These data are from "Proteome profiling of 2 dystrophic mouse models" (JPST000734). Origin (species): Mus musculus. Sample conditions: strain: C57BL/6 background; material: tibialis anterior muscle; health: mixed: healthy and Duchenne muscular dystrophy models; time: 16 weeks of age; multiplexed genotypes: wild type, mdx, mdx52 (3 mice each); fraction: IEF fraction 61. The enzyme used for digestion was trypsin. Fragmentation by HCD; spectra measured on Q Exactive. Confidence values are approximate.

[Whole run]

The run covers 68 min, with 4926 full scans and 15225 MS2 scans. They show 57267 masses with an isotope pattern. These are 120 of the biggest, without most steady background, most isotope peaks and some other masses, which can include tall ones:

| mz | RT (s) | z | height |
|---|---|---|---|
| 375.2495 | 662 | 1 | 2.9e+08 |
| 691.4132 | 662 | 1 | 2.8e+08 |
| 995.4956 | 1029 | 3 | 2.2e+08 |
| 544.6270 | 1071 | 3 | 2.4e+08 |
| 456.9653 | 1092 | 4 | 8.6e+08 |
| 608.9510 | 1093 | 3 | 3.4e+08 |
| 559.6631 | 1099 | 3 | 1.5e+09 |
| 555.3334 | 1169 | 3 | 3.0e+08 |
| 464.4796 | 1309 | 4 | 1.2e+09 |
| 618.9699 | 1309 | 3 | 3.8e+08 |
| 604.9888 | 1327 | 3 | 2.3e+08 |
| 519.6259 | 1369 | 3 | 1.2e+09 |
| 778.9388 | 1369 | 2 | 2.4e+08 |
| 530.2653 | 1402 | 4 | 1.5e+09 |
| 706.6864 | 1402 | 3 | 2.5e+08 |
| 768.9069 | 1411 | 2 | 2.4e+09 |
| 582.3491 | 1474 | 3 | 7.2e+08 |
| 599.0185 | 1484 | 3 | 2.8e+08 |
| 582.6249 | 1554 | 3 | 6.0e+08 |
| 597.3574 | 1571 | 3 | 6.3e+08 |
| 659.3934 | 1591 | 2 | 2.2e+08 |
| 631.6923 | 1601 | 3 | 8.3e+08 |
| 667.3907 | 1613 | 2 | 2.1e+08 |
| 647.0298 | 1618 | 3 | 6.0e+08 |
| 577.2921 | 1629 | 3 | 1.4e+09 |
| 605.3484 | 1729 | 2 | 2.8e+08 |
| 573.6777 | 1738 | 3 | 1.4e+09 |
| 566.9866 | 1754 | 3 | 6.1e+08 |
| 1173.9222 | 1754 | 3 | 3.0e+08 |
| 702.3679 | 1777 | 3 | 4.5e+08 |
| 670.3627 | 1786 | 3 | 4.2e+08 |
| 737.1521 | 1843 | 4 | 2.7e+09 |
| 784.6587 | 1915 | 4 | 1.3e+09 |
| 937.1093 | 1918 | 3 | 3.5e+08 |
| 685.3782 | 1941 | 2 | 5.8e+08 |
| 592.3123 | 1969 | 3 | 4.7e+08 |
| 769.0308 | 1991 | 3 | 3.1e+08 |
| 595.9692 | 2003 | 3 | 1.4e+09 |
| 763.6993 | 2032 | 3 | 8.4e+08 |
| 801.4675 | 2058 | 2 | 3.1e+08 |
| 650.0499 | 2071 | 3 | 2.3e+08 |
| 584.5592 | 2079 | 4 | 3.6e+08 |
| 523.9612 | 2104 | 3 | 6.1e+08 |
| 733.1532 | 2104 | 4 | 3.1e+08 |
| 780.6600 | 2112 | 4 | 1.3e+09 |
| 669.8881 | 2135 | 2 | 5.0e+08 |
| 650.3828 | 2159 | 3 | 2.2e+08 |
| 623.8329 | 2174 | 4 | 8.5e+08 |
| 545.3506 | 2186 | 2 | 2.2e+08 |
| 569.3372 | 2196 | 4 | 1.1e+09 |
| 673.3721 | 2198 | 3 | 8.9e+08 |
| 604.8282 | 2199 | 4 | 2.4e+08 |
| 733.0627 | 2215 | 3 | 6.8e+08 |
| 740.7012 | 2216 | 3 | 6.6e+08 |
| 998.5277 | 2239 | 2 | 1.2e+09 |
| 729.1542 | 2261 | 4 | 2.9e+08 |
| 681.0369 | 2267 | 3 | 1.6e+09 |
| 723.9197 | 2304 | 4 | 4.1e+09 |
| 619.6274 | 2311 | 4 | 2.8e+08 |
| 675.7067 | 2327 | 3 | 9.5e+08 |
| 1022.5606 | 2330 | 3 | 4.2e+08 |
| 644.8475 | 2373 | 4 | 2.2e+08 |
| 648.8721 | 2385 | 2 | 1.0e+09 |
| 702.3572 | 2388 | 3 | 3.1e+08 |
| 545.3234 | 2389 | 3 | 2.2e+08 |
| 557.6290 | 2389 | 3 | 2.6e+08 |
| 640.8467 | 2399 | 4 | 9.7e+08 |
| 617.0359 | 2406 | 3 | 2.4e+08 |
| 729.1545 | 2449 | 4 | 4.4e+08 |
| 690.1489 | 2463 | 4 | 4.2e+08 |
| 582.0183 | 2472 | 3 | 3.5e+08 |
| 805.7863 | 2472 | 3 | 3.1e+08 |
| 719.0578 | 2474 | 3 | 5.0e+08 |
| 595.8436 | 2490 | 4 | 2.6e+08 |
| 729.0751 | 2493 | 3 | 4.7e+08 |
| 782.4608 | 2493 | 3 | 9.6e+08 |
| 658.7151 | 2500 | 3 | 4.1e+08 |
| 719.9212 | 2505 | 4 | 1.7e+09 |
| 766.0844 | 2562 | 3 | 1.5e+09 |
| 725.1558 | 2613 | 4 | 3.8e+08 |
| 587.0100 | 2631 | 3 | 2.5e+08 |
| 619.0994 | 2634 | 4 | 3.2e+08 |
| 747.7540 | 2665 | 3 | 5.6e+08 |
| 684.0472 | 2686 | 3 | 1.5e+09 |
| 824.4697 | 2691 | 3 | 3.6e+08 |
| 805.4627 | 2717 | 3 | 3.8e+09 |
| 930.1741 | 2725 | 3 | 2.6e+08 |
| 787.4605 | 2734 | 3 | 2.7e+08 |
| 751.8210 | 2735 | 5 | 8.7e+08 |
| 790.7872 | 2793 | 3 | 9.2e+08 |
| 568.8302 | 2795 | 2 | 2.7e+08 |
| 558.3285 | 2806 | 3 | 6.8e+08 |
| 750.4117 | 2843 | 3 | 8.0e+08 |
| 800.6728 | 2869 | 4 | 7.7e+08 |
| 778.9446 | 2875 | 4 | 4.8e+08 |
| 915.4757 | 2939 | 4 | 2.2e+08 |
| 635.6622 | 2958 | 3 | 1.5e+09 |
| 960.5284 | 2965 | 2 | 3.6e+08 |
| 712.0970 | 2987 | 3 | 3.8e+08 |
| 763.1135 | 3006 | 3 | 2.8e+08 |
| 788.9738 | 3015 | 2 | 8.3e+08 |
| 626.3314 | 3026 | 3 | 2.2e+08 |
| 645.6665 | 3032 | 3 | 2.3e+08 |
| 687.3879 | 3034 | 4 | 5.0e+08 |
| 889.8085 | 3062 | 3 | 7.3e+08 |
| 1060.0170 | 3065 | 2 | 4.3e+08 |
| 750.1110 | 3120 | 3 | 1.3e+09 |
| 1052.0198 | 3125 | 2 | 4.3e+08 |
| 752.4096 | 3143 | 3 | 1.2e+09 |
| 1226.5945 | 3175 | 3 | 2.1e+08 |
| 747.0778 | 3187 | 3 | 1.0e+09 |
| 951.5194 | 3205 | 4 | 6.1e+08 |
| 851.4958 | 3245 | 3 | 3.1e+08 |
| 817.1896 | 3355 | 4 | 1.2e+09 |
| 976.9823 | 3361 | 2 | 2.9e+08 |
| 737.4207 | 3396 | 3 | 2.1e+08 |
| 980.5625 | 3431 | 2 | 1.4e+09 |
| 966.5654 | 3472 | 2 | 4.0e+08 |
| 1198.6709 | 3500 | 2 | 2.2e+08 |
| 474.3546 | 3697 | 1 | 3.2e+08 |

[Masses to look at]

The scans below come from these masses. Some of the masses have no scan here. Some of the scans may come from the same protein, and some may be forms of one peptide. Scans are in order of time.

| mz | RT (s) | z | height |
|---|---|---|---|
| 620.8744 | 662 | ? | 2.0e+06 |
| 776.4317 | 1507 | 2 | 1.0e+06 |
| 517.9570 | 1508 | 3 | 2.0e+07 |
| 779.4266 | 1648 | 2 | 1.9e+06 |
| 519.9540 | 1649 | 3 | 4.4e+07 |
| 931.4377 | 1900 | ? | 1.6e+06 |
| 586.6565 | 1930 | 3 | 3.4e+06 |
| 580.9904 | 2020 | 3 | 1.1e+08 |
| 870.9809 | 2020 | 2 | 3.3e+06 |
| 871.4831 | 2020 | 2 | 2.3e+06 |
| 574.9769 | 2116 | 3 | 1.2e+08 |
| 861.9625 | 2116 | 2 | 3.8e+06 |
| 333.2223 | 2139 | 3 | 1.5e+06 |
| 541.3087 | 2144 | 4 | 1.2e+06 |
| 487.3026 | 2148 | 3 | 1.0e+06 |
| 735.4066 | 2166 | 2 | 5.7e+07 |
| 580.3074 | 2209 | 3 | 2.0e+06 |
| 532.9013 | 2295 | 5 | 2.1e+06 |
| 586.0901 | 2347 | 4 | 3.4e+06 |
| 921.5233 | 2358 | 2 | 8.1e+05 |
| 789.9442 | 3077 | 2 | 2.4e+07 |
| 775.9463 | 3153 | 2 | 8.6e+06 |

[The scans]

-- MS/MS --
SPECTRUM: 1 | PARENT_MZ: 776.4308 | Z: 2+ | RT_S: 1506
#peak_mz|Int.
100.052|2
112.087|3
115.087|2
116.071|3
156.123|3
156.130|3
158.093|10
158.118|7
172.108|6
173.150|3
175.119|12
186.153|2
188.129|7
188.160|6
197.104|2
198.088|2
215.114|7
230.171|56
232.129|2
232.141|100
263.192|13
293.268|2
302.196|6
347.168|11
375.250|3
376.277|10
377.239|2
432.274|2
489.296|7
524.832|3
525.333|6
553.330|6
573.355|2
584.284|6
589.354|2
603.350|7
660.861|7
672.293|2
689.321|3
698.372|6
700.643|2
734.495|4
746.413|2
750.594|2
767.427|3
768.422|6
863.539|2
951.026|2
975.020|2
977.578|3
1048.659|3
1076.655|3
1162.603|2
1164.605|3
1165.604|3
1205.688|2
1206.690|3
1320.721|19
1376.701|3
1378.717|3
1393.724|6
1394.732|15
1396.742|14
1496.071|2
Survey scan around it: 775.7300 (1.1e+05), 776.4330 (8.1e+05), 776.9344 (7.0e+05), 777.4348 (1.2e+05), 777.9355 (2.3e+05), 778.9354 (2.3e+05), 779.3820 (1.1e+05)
Interpretation: [TMT6plex]-FK[TMT6plex]ENVEDGR
Estimated probability: 0.99
Protein: Dimethylaniline monooxygenase [N-oxide-forming] 2 (Fmo2, Q8K2I3)
Interpreted peaks: 232.141 is y2, 230.171 is whole tag, 1320.721 is b7, 175.119 is y1, 347.168 is y3, 158.093 is y1-NH3, 215.114 is y2-NH3, 660.861 is b7²⁺, 603.350 is b6²⁺, 489.296 is b4²⁺, 734.495 is b2, 689.321 is y6, 1048.659 is a5, 767.427 is precursor-H2O²⁺, 977.578 is b4, 1076.655 is b5, 112.087 is imm. R-NH3, 1206.690 is b6 13C, 377.239 is b1, 672.293 is y6-NH3, 1205.688 is b6, 863.539 is b3

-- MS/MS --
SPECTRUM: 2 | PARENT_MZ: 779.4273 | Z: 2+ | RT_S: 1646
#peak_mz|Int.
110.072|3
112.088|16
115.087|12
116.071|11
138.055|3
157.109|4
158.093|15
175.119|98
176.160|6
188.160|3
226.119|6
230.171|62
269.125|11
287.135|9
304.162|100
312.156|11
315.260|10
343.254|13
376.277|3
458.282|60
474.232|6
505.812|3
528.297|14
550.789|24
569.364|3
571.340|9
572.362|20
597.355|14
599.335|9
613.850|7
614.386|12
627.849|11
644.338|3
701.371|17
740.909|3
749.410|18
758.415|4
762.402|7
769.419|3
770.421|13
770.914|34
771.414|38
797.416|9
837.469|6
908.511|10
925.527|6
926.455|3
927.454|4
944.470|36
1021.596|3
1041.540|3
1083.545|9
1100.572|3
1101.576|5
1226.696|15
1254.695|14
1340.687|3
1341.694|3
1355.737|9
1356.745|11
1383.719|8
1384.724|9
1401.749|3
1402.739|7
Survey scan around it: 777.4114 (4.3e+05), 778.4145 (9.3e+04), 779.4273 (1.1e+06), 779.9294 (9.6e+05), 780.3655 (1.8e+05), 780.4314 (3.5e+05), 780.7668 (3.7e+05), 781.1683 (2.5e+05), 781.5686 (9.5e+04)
Interpretation: [TMT6plex]-IDRPE[Methyl]AISEER
Estimated probability: 0.90
Protein: Small COPII coat GTPase SAR1B (Sar1b, Q9CQC9)
Interpreted peaks: 304.162 is y2, 175.119 is y1, 230.171 is whole tag, 458.282 is b2, 771.414 is precursor-NH3²⁺ 13C, 944.470 is y8, 770.914 is precursor-NH3²⁺, 550.789 is y9²⁺, 112.088 is imm. R-NH3, 158.093 is y1-NH3, 1226.696 is a9, 1254.695 is b9, 597.355 is b3-NH3, 343.254 is b1, 770.421 is precursor-H2O²⁺, 614.386 is b3, 312.156 is PE[Methyl]A internal, 627.849 is b9²⁺, 908.511 is b6-NH3, 315.260 is a1, 1083.545 is y9-NH3, 287.135 is y2-NH3, 837.469 is b5-NH3, 925.527 is b6, 157.109 is y1-H2O, 927.454 is y8-H2O 13C, 1021.596 is b7-NH3, 926.455 is y8-H2O, 1100.572 is y9

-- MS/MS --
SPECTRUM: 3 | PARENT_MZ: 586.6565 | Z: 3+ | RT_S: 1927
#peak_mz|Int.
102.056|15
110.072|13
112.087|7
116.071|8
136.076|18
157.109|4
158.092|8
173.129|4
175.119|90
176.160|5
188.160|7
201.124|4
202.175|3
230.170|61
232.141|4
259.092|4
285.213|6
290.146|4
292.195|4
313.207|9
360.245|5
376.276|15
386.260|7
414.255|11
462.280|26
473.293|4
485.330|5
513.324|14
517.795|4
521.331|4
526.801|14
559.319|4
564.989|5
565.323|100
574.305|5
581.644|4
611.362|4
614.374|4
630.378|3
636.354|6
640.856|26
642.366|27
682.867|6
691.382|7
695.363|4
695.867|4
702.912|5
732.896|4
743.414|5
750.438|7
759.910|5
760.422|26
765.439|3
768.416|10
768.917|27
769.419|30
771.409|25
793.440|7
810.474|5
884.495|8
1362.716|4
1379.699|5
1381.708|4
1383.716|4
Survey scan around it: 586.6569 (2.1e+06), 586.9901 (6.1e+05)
Interpretation: [TMT6plex]-M[Oxidation]TVEEIYK[TMT6plex]DR
Estimated probability: 0.99
Protein: Flotillin-1 (Flot1, O08917)
Interpreted peaks: 565.323 is precursor-CH4SO³⁺, 175.119 is y1, 230.170 is whole tag, 642.366 is b4-CH4SO, 462.280 is y5²⁺, 640.856 is y8²⁺, 771.409 is b5-CH4SO, 136.076 is imm. Y, 102.056 is imm. E, 526.801 is y6²⁺, 513.324 is b3-CH4SO, 414.255 is b2-CH4SO, 158.092 is y1-NH3, 884.495 is b6-CH4SO, 793.440 is y4-NH3, 691.382 is y9²⁺, 112.087 is imm. R-NH3, 682.867 is y9-NH3²⁺, 636.354 is YK[TMT6plex]D internal, 810.474 is y4, 290.146 is y2, 157.109 is y1-H2O, 517.795 is y6-H2O²⁺, 630.378 is y3-NH3

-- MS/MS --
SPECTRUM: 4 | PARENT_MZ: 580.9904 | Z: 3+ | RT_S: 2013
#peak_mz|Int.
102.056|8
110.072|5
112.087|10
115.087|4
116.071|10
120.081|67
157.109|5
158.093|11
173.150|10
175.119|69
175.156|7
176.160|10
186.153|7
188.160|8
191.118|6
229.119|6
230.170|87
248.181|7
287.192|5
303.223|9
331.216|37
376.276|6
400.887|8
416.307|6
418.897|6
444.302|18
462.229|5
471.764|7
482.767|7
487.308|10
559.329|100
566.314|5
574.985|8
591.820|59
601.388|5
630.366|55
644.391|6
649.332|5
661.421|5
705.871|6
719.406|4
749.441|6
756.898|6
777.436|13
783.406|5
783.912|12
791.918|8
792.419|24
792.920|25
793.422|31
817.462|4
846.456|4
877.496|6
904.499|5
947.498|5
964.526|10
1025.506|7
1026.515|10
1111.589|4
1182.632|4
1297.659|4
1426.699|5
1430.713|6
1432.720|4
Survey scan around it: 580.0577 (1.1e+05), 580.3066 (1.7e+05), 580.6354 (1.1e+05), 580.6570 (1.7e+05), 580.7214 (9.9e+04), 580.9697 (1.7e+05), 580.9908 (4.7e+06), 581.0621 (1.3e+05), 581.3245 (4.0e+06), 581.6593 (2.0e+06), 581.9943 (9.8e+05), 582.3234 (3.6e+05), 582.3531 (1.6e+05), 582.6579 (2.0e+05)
Interpretation: [TMT6plex]-TLDAFSSEK[TMT6plex]ER
Estimated probability: 0.99
Protein: Serine/threonine-protein phosphatase CPPED1 (Cpped1, Q8BFS6)
Interpreted peaks: 559.329 is b3, 230.170 is whole tag, 175.119 is y1, 120.081 is imm. F, 591.820 is y8²⁺, 630.366 is b4, 331.216 is b1, 444.302 is b2, 777.436 is b5, 158.093 is y1-NH3, 112.087 is imm. R-NH3, 487.308 is EK[TMT6plex] internal, 964.526 is y6, 303.223 is a1, 574.985 is precursor-H2O³⁺, 102.056 is imm. E, 482.767 is y6²⁺, 229.119 is LD internal, 877.496 is y5, 705.871 is y10²⁺, 749.441 is a5, 416.307 is a2, 644.391 is y3-NH3, 649.332 is y9²⁺, 661.421 is y3, 947.498 is y6-NH3, 157.109 is y1-H2O, 1182.632 is y8, 1111.589 is y7, 1297.659 is y9, 846.456 is b6-H2O, 719.406 is b9²⁺

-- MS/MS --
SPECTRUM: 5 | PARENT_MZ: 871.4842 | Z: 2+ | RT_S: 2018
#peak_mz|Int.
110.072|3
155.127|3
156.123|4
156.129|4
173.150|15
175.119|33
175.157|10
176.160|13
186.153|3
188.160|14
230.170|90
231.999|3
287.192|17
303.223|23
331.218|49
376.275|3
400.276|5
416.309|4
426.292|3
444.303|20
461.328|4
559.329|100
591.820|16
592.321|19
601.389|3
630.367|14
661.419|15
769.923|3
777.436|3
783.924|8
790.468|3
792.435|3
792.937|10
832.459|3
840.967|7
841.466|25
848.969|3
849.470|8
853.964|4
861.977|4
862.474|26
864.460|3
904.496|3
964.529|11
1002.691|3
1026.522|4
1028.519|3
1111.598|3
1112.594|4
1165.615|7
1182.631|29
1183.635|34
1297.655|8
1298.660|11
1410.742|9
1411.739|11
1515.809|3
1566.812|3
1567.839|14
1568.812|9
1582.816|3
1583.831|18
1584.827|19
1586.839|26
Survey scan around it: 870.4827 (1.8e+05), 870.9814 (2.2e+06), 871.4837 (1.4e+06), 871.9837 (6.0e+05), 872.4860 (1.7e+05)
Interpretation: [TMT6plex]-TLDAFSSEK[TMT6plex]ER with an M+1 precursor
Estimated probability: 0.99
Protein: Serine/threonine-protein phosphatase CPPED1 (Cpped1, Q8BFS6)
Interpreted peaks: 559.329 is b3, 230.170 is whole tag, 331.218 is b1, 1183.635 is y8 13C, 175.119 is y1, 1182.631 is y8, 862.474 is precursor-NH3²⁺, 303.223 is a1, 444.303 is b2, 592.321 is y8²⁺ 13C, 591.820 is y8²⁺, 661.419 is y3, 630.367 is b4, 1298.660 is y9 13C, 1411.739 is y10 13C, 964.529 is y6, 1410.742 is y10, 783.924 is b10²⁺, 1297.655 is y9, 1165.615 is y8-NH3, 416.309 is a2, 861.977 is precursor-H2O²⁺, 1112.594 is y7 13C, 426.292 is b2-H2O, 777.436 is b5, 1111.598 is y7, 864.460 is b6, 790.468 is y4

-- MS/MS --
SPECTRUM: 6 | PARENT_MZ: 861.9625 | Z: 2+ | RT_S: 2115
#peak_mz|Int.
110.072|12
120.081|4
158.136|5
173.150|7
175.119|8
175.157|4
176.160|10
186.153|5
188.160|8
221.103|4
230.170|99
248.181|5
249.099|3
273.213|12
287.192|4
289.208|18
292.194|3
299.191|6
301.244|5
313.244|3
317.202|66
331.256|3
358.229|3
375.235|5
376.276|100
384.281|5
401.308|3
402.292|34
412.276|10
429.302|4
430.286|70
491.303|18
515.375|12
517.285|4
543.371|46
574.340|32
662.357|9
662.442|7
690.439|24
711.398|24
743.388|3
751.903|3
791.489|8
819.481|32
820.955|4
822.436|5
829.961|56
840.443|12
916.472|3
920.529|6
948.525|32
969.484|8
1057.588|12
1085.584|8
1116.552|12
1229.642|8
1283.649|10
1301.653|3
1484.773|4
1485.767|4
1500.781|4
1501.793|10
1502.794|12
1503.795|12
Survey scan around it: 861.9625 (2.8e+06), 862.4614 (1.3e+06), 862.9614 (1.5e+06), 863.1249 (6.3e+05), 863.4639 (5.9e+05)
Interpretation: [TMT6plex]-SIIFEEHM[Oxidation]DK[TMT6plex]
Estimated probability: 0.99
Protein: 3-hydroxyisobutyryl-CoA hydrolase, mitochondrial (Hibch, Q8QZS1)
Interpreted peaks: 376.276 is y1, 230.170 is whole tag, 430.286 is b2, 317.202 is b1, 829.961 is precursor-CH4SO²⁺, 543.371 is b3, 402.292 is a2, 574.340 is y3-CH4SO, 819.481 is b5, 948.525 is b6, 690.439 is b4, 711.398 is y4-CH4SO, 289.208 is a1, 491.303 is y2, 1116.552 is y7-CH4SO, 515.375 is a3, 110.072 is imm. H, 840.443 is y5-CH4SO, 1057.588 is a7, 412.276 is b2-H2O, 1283.649 is b9-CH4SO, 1229.642 is y8-CH4SO, 791.489 is a5, 1085.584 is b7, 969.484 is y6-CH4SO, 662.442 is a4, 920.529 is a6, 120.081 is imm. F

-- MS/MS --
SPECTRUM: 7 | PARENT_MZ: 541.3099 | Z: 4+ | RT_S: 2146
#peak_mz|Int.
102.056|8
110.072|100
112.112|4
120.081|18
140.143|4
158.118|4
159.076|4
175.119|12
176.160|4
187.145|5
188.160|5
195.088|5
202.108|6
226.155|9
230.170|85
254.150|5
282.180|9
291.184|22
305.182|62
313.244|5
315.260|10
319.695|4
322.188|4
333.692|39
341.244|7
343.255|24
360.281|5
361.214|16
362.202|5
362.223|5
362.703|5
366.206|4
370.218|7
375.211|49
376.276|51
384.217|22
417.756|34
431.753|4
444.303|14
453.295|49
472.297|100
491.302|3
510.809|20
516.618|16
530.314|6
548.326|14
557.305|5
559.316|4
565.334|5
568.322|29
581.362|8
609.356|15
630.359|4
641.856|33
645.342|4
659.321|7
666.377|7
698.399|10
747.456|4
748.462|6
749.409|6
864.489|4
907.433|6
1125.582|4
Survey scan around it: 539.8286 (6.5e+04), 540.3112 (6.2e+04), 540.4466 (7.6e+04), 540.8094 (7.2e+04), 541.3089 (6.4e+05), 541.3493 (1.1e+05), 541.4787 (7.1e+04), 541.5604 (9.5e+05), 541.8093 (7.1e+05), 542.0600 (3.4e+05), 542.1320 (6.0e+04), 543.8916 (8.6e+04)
Interpretation: [TMT6plex]-LEHGTLFDDK[TMT6plex]GDK[TMT6plex]
Estimated probability: 0.99
Protein: Myotubularin-related protein 13 (Sbf2, E9PXF8)
Interpreted peaks: 110.072 is imm. H, 472.297 is b2, 230.170 is whole tag, 305.182 is b3²⁺, 376.276 is y1, 375.211 is b5-H2O²⁺, 453.295 is y4²⁺, 333.692 is b4²⁺, 641.856 is y7²⁺, 568.322 is y6²⁺, 343.255 is b1, 384.217 is b5²⁺, 510.809 is y5²⁺, 120.081 is imm. F, 609.356 is b3, 548.326 is y3, 444.303 is a2, 698.399 is y8²⁺, 315.260 is a1, 102.056 is imm. E, 581.362 is a3, 666.377 is b4, 530.314 is y3-H2O, 749.409 is b5-H2O, 195.088 is HG internal, 159.076 is GT internal, 645.342 is DDK[TMT6plex]G internal, 431.753 is b6-H2O²⁺, 559.316 is y6-H2O²⁺, 491.302 is y2

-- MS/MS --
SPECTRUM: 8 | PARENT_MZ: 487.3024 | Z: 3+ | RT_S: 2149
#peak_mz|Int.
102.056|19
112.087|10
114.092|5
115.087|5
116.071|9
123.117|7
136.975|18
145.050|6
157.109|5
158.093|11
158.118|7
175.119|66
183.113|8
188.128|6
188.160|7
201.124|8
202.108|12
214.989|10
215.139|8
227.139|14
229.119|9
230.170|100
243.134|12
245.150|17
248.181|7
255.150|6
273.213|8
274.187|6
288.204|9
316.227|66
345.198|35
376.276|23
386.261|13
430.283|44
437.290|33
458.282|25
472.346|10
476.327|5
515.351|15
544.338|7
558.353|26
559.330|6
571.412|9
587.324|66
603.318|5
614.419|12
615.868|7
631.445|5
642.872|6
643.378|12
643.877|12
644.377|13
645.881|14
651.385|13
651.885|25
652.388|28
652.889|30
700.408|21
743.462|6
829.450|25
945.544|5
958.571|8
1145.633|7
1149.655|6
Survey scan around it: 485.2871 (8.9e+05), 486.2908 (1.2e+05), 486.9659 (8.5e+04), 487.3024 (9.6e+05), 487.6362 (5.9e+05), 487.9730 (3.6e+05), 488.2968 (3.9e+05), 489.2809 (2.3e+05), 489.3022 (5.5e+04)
Interpretation: [TMT6plex]-DLIEEVRK[TMT6plex]
Estimated probability: 0.35
Could also be: [TMT6plex]-DLEIEVRK[TMT6plex] (0.25)
Protein: Cyclic AMP-dependent transcription factor ATF-4 (Atf4, Q06507), if the peptide is right
Interpreted peaks (best match): 230.170 is whole tag, 316.227 is y3²⁺, 430.283 is a2, 345.198 is b1, 558.353 is y7²⁺, 829.450 is b5, 458.282 is b2, 376.276 is y1, 700.408 is b4, 102.056 is imm. E, 515.351 is y2-NH3, 614.419 is y3-NH3, 112.087 is imm. R-NH3, 743.462 is y4-NH3, 631.445 is y3

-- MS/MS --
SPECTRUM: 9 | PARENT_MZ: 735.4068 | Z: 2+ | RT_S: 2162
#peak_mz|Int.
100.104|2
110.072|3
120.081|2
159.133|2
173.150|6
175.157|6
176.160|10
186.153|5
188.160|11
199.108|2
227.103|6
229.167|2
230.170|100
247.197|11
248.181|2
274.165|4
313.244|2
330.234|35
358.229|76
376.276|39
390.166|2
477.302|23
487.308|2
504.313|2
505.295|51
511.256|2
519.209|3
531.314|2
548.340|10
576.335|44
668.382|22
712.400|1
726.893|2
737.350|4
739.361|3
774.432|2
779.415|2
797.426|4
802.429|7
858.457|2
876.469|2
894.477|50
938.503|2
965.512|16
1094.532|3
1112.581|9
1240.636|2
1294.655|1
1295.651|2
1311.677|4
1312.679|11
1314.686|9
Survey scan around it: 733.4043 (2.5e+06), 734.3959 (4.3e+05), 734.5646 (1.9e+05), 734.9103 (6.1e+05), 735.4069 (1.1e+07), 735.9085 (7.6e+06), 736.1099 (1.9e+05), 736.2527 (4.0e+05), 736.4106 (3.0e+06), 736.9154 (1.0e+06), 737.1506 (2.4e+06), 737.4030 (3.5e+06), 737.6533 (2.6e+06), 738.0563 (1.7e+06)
Interpretation: [TMT6plex]-QFAPEYEK[TMT6plex]
Estimated probability: 0.99
Protein: Protein disulfide-isomerase A4 (Pdia4, P08003)
Interpreted peaks: 230.170 is whole tag, 358.229 is b1, 505.295 is b2, 894.477 is y5, 576.335 is b3, 376.276 is y1, 330.234 is a1, 477.302 is a2, 668.382 is y3, 548.340 is a3, 1112.581 is y7, 802.429 is b5, 227.103 is PE internal, 797.426 is y4, 1094.532 is b7, 519.209 is PEYE internal, 390.166 is PEY internal, 726.893 is precursor-NH3²⁺, 120.081 is imm. F, 774.432 is a5, 487.308 is y2-H2O, 876.469 is y5-H2O, 199.108 is PE-CO internal, 779.415 is y4-H2O

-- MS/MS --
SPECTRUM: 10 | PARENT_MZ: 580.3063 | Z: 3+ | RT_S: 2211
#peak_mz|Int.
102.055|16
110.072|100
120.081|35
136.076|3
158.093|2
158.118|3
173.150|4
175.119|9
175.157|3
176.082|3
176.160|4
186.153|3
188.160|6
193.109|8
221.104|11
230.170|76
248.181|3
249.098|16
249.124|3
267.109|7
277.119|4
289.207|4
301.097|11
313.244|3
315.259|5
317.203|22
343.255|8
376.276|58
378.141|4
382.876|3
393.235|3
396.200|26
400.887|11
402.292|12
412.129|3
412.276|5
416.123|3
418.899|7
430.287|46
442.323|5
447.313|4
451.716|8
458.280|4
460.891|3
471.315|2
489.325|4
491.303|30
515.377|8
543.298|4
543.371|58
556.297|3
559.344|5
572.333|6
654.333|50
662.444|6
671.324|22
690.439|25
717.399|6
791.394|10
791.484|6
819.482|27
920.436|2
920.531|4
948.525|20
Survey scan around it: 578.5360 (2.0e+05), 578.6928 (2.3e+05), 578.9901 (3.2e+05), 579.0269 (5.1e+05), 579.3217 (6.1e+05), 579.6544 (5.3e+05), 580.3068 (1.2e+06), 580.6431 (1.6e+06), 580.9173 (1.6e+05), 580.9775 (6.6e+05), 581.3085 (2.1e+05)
Against scan 6, this peptide measures about 15.99 Da heavier. Recurring here: that scan's b1, b2, b3, b4, b5, b6, y1 and y2.
Interpretation: [TMT6plex]-SIIFEEHM[Dioxidation]DK[TMT6plex]
Estimated probability: 0.90
Protein: 3-hydroxyisobutyryl-CoA hydrolase, mitochondrial (Hibch, Q8QZS1)
Interpreted peaks: 110.072 is imm. H, 230.170 is whole tag, 543.371 is b3, 376.276 is y1, 654.333 is y3, 430.287 is b2, 120.081 is imm. F, 491.303 is y2, 819.482 is b5, 396.200 is y4²⁺, 690.439 is b4, 317.203 is b1, 948.525 is b6, 102.055 is imm. E, 249.098 is EH-H2O internal, 402.292 is a2, 301.097 is HM[Dioxidation] internal, 791.394 is y4, 515.377 is a3, 451.716 is y5-H2O²⁺, 267.109 is EH internal, 791.484 is a5, 662.444 is a4, 412.276 is b2-H2O, 920.531 is a6, 543.298 is b7²⁺, 277.119 is FE internal, 289.207 is a1, 416.123 is HM[Dioxidation]D internal, 249.124 is FE-CO internal, 920.436 is y5

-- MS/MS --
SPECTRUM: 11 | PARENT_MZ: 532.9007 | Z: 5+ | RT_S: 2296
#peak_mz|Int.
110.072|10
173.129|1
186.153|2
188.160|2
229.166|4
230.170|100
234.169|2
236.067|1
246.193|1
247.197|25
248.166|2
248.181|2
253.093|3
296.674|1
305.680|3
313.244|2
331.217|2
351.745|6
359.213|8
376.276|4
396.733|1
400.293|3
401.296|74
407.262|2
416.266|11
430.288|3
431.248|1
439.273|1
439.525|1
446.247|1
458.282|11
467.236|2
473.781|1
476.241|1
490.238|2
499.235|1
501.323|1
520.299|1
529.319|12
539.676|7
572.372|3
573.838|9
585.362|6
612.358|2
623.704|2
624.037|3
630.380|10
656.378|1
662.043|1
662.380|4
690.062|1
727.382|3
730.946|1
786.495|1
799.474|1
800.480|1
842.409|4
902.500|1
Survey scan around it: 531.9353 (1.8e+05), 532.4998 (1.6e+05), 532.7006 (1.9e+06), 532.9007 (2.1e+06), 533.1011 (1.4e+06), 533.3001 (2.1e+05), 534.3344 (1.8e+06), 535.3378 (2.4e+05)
Interpretation: [TMT6plex]-EVAM[Oxidation]DDHK[TMT6plex]LSLDELGRK[TMT6plex] with an M+1 precursor
Estimated probability: 0.90
Could also be: [TMT6plex]-EVAMDDH[Oxidation]K[TMT6plex]LSLDELGRK[TMT6plex] with an M+1 precursor (0.05)
Protein: Sodium/potassium-transporting ATPase subunit alpha-2 (Atp1a2, Q6PIE5)
Interpreted peaks (best match): 230.170 is whole tag, 529.319 is b3, 458.282 is b2, 416.266 is y5²⁺, 630.380 is y9²⁺, 110.072 is imm. H, 573.838 is y8²⁺, 359.213 is b1, 539.676 is y10³⁺, 585.362 is y11³⁺, 351.745 is y4²⁺, 376.276 is y1, 662.380 is y13³⁺ 13C, 842.409 is b6-CH4SO, 572.372 is y3-NH3, 727.382 is b5-CH4SO, 430.288 is a2, 624.037 is y12³⁺ 13C, 612.358 is b4-CH4SO, 623.704 is y12³⁺, 331.217 is a1, 407.262 is y5-H2O²⁺, 473.781 is y6²⁺, 501.323 is a3, 662.043 is y13³⁺

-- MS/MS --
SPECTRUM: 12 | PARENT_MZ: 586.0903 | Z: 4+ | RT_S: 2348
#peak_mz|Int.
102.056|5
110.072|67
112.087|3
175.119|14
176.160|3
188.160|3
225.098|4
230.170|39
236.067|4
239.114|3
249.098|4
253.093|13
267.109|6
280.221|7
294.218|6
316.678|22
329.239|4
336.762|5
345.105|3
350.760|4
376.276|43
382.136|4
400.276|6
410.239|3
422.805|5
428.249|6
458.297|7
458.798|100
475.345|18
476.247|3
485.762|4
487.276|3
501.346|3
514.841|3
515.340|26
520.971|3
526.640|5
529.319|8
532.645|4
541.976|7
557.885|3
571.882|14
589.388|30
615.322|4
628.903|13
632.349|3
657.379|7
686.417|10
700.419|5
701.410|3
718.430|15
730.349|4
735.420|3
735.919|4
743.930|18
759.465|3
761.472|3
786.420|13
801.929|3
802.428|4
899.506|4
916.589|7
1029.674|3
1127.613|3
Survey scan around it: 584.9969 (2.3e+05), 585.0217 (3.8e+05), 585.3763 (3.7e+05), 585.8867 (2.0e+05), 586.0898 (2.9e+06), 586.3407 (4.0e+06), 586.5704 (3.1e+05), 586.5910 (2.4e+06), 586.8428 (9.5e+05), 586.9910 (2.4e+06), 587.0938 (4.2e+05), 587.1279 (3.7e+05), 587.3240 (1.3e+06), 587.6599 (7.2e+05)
Interpretation: [TMT6plex]-K[TMT6plex]LTDIINN[Deamidated]DHENVK[TMT6plex]
Estimated probability: 0.90
Could also be: [TMT6plex]-K[TMT6plex]LTDIIN[Deamidated]NDHENVK[TMT6plex] (0.05)
Protein: Glycerol-3-phosphate dehydrogenase 1-like protein (Gpd1l, Q3ULJ0)
Interpreted peaks (best match): 458.798 is b4²⁺, 110.072 is imm. H, 376.276 is y1, 230.170 is whole tag, 589.388 is y3, 515.340 is b5²⁺, 475.345 is y2, 743.930 is b9²⁺, 718.430 is y4, 571.882 is b6²⁺, 628.903 is b7²⁺, 253.093 is DH internal, 686.417 is b8²⁺, 916.589 is b4, 541.976 is b10³⁺, 294.218 is b1²⁺, 428.249 is y5²⁺, 267.109 is HE internal, 700.419 is y4-H2O, 102.056 is imm. E, 249.098 is HE-H2O internal, 225.098 is DH-CO internal, 382.136 is DHE internal, 350.760 is b2²⁺, 485.762 is y6²⁺, 735.919 is b9-NH3²⁺ 13C, 735.420 is b9-NH3²⁺, 1029.674 is b5, 345.105 is NN[Deamidated]D internal, 701.410 is y4-NH3, 239.114 is HE-CO internal

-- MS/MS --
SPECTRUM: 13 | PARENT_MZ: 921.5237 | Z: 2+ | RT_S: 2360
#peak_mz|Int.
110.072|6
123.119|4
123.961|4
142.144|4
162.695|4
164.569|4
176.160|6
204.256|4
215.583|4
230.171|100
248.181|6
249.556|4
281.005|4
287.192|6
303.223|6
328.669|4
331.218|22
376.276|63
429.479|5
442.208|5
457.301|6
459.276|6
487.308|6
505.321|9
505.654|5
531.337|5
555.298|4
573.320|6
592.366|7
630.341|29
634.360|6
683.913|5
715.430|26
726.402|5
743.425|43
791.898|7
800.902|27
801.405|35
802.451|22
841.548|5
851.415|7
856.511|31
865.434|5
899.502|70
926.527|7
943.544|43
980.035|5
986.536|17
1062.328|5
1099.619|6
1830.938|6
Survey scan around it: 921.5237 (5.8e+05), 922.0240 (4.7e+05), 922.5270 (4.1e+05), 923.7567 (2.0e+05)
Interpretation: [TMT6plex]-TQNGLLSPPAEEK[TMT6plex]
Estimated probability: 0.99
Protein: Adenylate cyclase type 9 (Adcy9, P51830)
Interpreted peaks: 230.171 is whole tag, 899.502 is y6, 376.276 is y1, 943.544 is b7, 743.425 is b5, 856.511 is b6, 630.341 is b4, 715.430 is a5, 802.451 is y5, 331.218 is b1, 986.536 is y7, 505.321 is y2, 459.276 is b2, 1099.619 is y8, 303.223 is a1, 487.308 is y2-H2O, 573.320 is b3, 634.360 is y3, 726.402 is b5-NH3

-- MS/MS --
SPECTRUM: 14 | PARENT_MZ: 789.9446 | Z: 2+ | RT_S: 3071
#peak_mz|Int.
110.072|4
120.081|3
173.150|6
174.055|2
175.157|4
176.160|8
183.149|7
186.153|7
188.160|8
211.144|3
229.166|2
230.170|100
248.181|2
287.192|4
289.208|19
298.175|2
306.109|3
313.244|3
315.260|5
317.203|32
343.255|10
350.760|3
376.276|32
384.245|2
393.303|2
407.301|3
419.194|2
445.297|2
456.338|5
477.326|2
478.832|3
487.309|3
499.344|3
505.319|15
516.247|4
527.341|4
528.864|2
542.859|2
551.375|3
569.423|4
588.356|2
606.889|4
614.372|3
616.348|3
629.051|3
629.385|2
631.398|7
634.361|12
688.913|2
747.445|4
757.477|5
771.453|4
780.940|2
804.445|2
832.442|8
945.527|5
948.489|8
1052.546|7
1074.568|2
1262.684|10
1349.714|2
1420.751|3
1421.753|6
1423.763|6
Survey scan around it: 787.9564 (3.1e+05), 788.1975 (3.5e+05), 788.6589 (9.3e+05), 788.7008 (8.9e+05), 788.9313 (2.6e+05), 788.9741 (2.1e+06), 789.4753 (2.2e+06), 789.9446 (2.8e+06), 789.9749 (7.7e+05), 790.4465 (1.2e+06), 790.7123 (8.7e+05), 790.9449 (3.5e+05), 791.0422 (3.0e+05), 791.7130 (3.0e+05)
Interpretation: [TMT6plex]-SPLSW[Dioxidation]IEEK[TMT6plex]
Estimated probability: 0.90
Protein: Biliverdin reductase A (Blvra, Q9CY64)
Interpreted peaks: 230.170 is whole tag, 317.203 is b1, 376.276 is y1, 289.208 is a1, 505.319 is y2, 634.361 is y3, 1262.684 is y8, 948.489 is y5-NH3, 832.442 is b5, 1052.546 is y6, 945.527 is b6, 527.341 is b3, 747.445 is y4, 516.247 is PLSW[Dioxidation] internal, 616.348 is y3-H2O, 499.344 is a3, 487.309 is y2-H2O, 614.372 is b4, 1074.568 is b7, 298.175 is PLS internal, 419.194 is LSW[Dioxidation] internal, 780.940 is precursor-H2O²⁺, 804.445 is a5

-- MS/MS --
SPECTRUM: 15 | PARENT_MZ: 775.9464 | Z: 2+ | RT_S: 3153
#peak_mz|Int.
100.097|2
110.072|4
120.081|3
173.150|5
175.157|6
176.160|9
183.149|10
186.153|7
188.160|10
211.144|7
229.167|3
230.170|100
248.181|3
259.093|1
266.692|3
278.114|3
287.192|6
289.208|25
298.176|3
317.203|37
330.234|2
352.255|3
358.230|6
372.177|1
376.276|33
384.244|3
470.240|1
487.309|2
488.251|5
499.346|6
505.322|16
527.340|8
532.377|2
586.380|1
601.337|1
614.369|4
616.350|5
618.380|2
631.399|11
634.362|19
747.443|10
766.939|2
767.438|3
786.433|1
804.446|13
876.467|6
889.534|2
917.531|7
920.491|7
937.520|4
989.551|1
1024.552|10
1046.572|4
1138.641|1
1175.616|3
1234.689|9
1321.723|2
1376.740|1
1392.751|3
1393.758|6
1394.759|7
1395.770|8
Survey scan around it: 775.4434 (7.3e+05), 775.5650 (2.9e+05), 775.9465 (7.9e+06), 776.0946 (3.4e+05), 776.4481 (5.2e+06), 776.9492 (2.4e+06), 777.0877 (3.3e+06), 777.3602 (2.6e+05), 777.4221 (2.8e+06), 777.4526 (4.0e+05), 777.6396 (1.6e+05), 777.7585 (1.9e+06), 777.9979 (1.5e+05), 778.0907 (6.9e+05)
Against scan 14, this peptide measures about 28.00 Da lighter. Recurring here: scan 14's b1, b3, b4, y1, y2, y3 and y4. Moved by the same mass: that scan's b5 to 804.446, b6 to 917.531, b7 to 1046.572, y6 to 1024.552, y8 to 1234.689.
Interpretation: [TMT6plex]-SPLSW[Trp->Kynurenin]IEEK[TMT6plex]
Estimated probability: 0.90
Protein: Biliverdin reductase A (Blvra, Q9CY64)
Interpreted peaks: 230.170 is whole tag, 317.203 is b1, 376.276 is y1, 289.208 is a1, 634.362 is y3, 505.322 is y2, 804.446 is b5, 183.149 is PL-CO internal, 1024.552 is y6, 747.443 is y4, 1234.689 is y8, 527.340 is b3, 920.491 is y5-NH3, 211.144 is PL internal, 917.531 is b6, 499.346 is a3, 488.251 is PLSW[Trp->Kynurenin] internal, 616.350 is y3-H2O, 614.369 is b4, 1046.572 is b7, 937.520 is y5, 767.438 is precursor-NH3²⁺, 1175.616 is b8, 298.176 is PLS internal, 278.114 is SW[Trp->Kynurenin] internal, 487.309 is y2-H2O, 766.939 is precursor-H2O²⁺, 889.534 is a6, 601.337 is PLSW[Trp->Kynurenin]I internal, 786.433 is b5-H2O, 372.177 is IEE internal, 259.093 is EE internal, 586.380 is a4

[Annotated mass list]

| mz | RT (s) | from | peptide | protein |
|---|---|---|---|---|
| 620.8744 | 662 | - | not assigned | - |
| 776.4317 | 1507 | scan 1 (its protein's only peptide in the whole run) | [TMT6plex]-FK[TMT6plex]ENVEDGR | Fmo2 (rests on one peptide) |
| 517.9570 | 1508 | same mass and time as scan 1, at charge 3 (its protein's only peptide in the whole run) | [TMT6plex]-FK[TMT6plex]ENVEDGR | Fmo2 (rests on one peptide) |
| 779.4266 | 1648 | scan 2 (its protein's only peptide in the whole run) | [TMT6plex]-IDRPE[Methyl]AISEER | Sar1b (rests on one peptide) |
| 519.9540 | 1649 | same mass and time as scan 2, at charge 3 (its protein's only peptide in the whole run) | [TMT6plex]-IDRPE[Methyl]AISEER | Sar1b (rests on one peptide) |
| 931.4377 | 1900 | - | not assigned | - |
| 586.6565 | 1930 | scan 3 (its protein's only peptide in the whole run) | [TMT6plex]-M[Oxidation]TVEEIYK[TMT6plex]DR | Flot1 (rests on one peptide) |
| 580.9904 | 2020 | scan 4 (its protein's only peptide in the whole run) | [TMT6plex]-TLDAFSSEK[TMT6plex]ER | Cpped1 (rests on one peptide) |
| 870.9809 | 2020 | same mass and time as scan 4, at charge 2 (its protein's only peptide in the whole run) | [TMT6plex]-TLDAFSSEK[TMT6plex]ER | Cpped1 (rests on one peptide) |
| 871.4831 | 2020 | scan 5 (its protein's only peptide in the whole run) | [TMT6plex]-TLDAFSSEK[TMT6plex]ER with an M+1 precursor | Cpped1 (rests on one peptide) |
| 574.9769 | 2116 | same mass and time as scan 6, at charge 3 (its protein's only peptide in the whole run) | [TMT6plex]-SIIFEEHM[Oxidation]DK[TMT6plex] | Hibch (rests on one peptide) |
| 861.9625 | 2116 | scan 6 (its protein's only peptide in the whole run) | [TMT6plex]-SIIFEEHM[Oxidation]DK[TMT6plex] | Hibch (rests on one peptide) |
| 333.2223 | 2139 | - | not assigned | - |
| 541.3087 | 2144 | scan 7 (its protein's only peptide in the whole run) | [TMT6plex]-LEHGTLFDDK[TMT6plex]GDK[TMT6plex] | Sbf2 (rests on one peptide) |
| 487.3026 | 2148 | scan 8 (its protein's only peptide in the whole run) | [TMT6plex]-DLIEEVRK[TMT6plex] (only a guess) | Atf4, if the peptide is right (rests on one peptide) |
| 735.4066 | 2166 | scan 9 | [TMT6plex]-QFAPEYEK[TMT6plex] | Pdia4 |
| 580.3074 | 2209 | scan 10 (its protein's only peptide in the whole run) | [TMT6plex]-SIIFEEHM[Dioxidation]DK[TMT6plex] | Hibch (rests on one peptide) |
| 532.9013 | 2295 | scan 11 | [TMT6plex]-EVAM[Oxidation]DDHK[TMT6plex]LSLDELGRK[TMT6plex] with an M+1 precursor (site uncertain) | Atp1a2 |
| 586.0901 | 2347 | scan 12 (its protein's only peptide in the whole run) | [TMT6plex]-K[TMT6plex]LTDIINN[Deamidated]DHENVK[TMT6plex] (site uncertain) | Gpd1l (rests on one peptide) |
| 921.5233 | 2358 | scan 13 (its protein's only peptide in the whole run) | [TMT6plex]-TQNGLLSPPAEEK[TMT6plex] | Adcy9 (rests on one peptide) |
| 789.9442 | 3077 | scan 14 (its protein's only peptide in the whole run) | [TMT6plex]-SPLSW[Dioxidation]IEEK[TMT6plex] | Blvra (rests on one peptide) |
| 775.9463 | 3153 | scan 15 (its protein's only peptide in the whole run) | [TMT6plex]-SPLSW[Trp->Kynurenin]IEEK[TMT6plex] | Blvra (rests on one peptide) |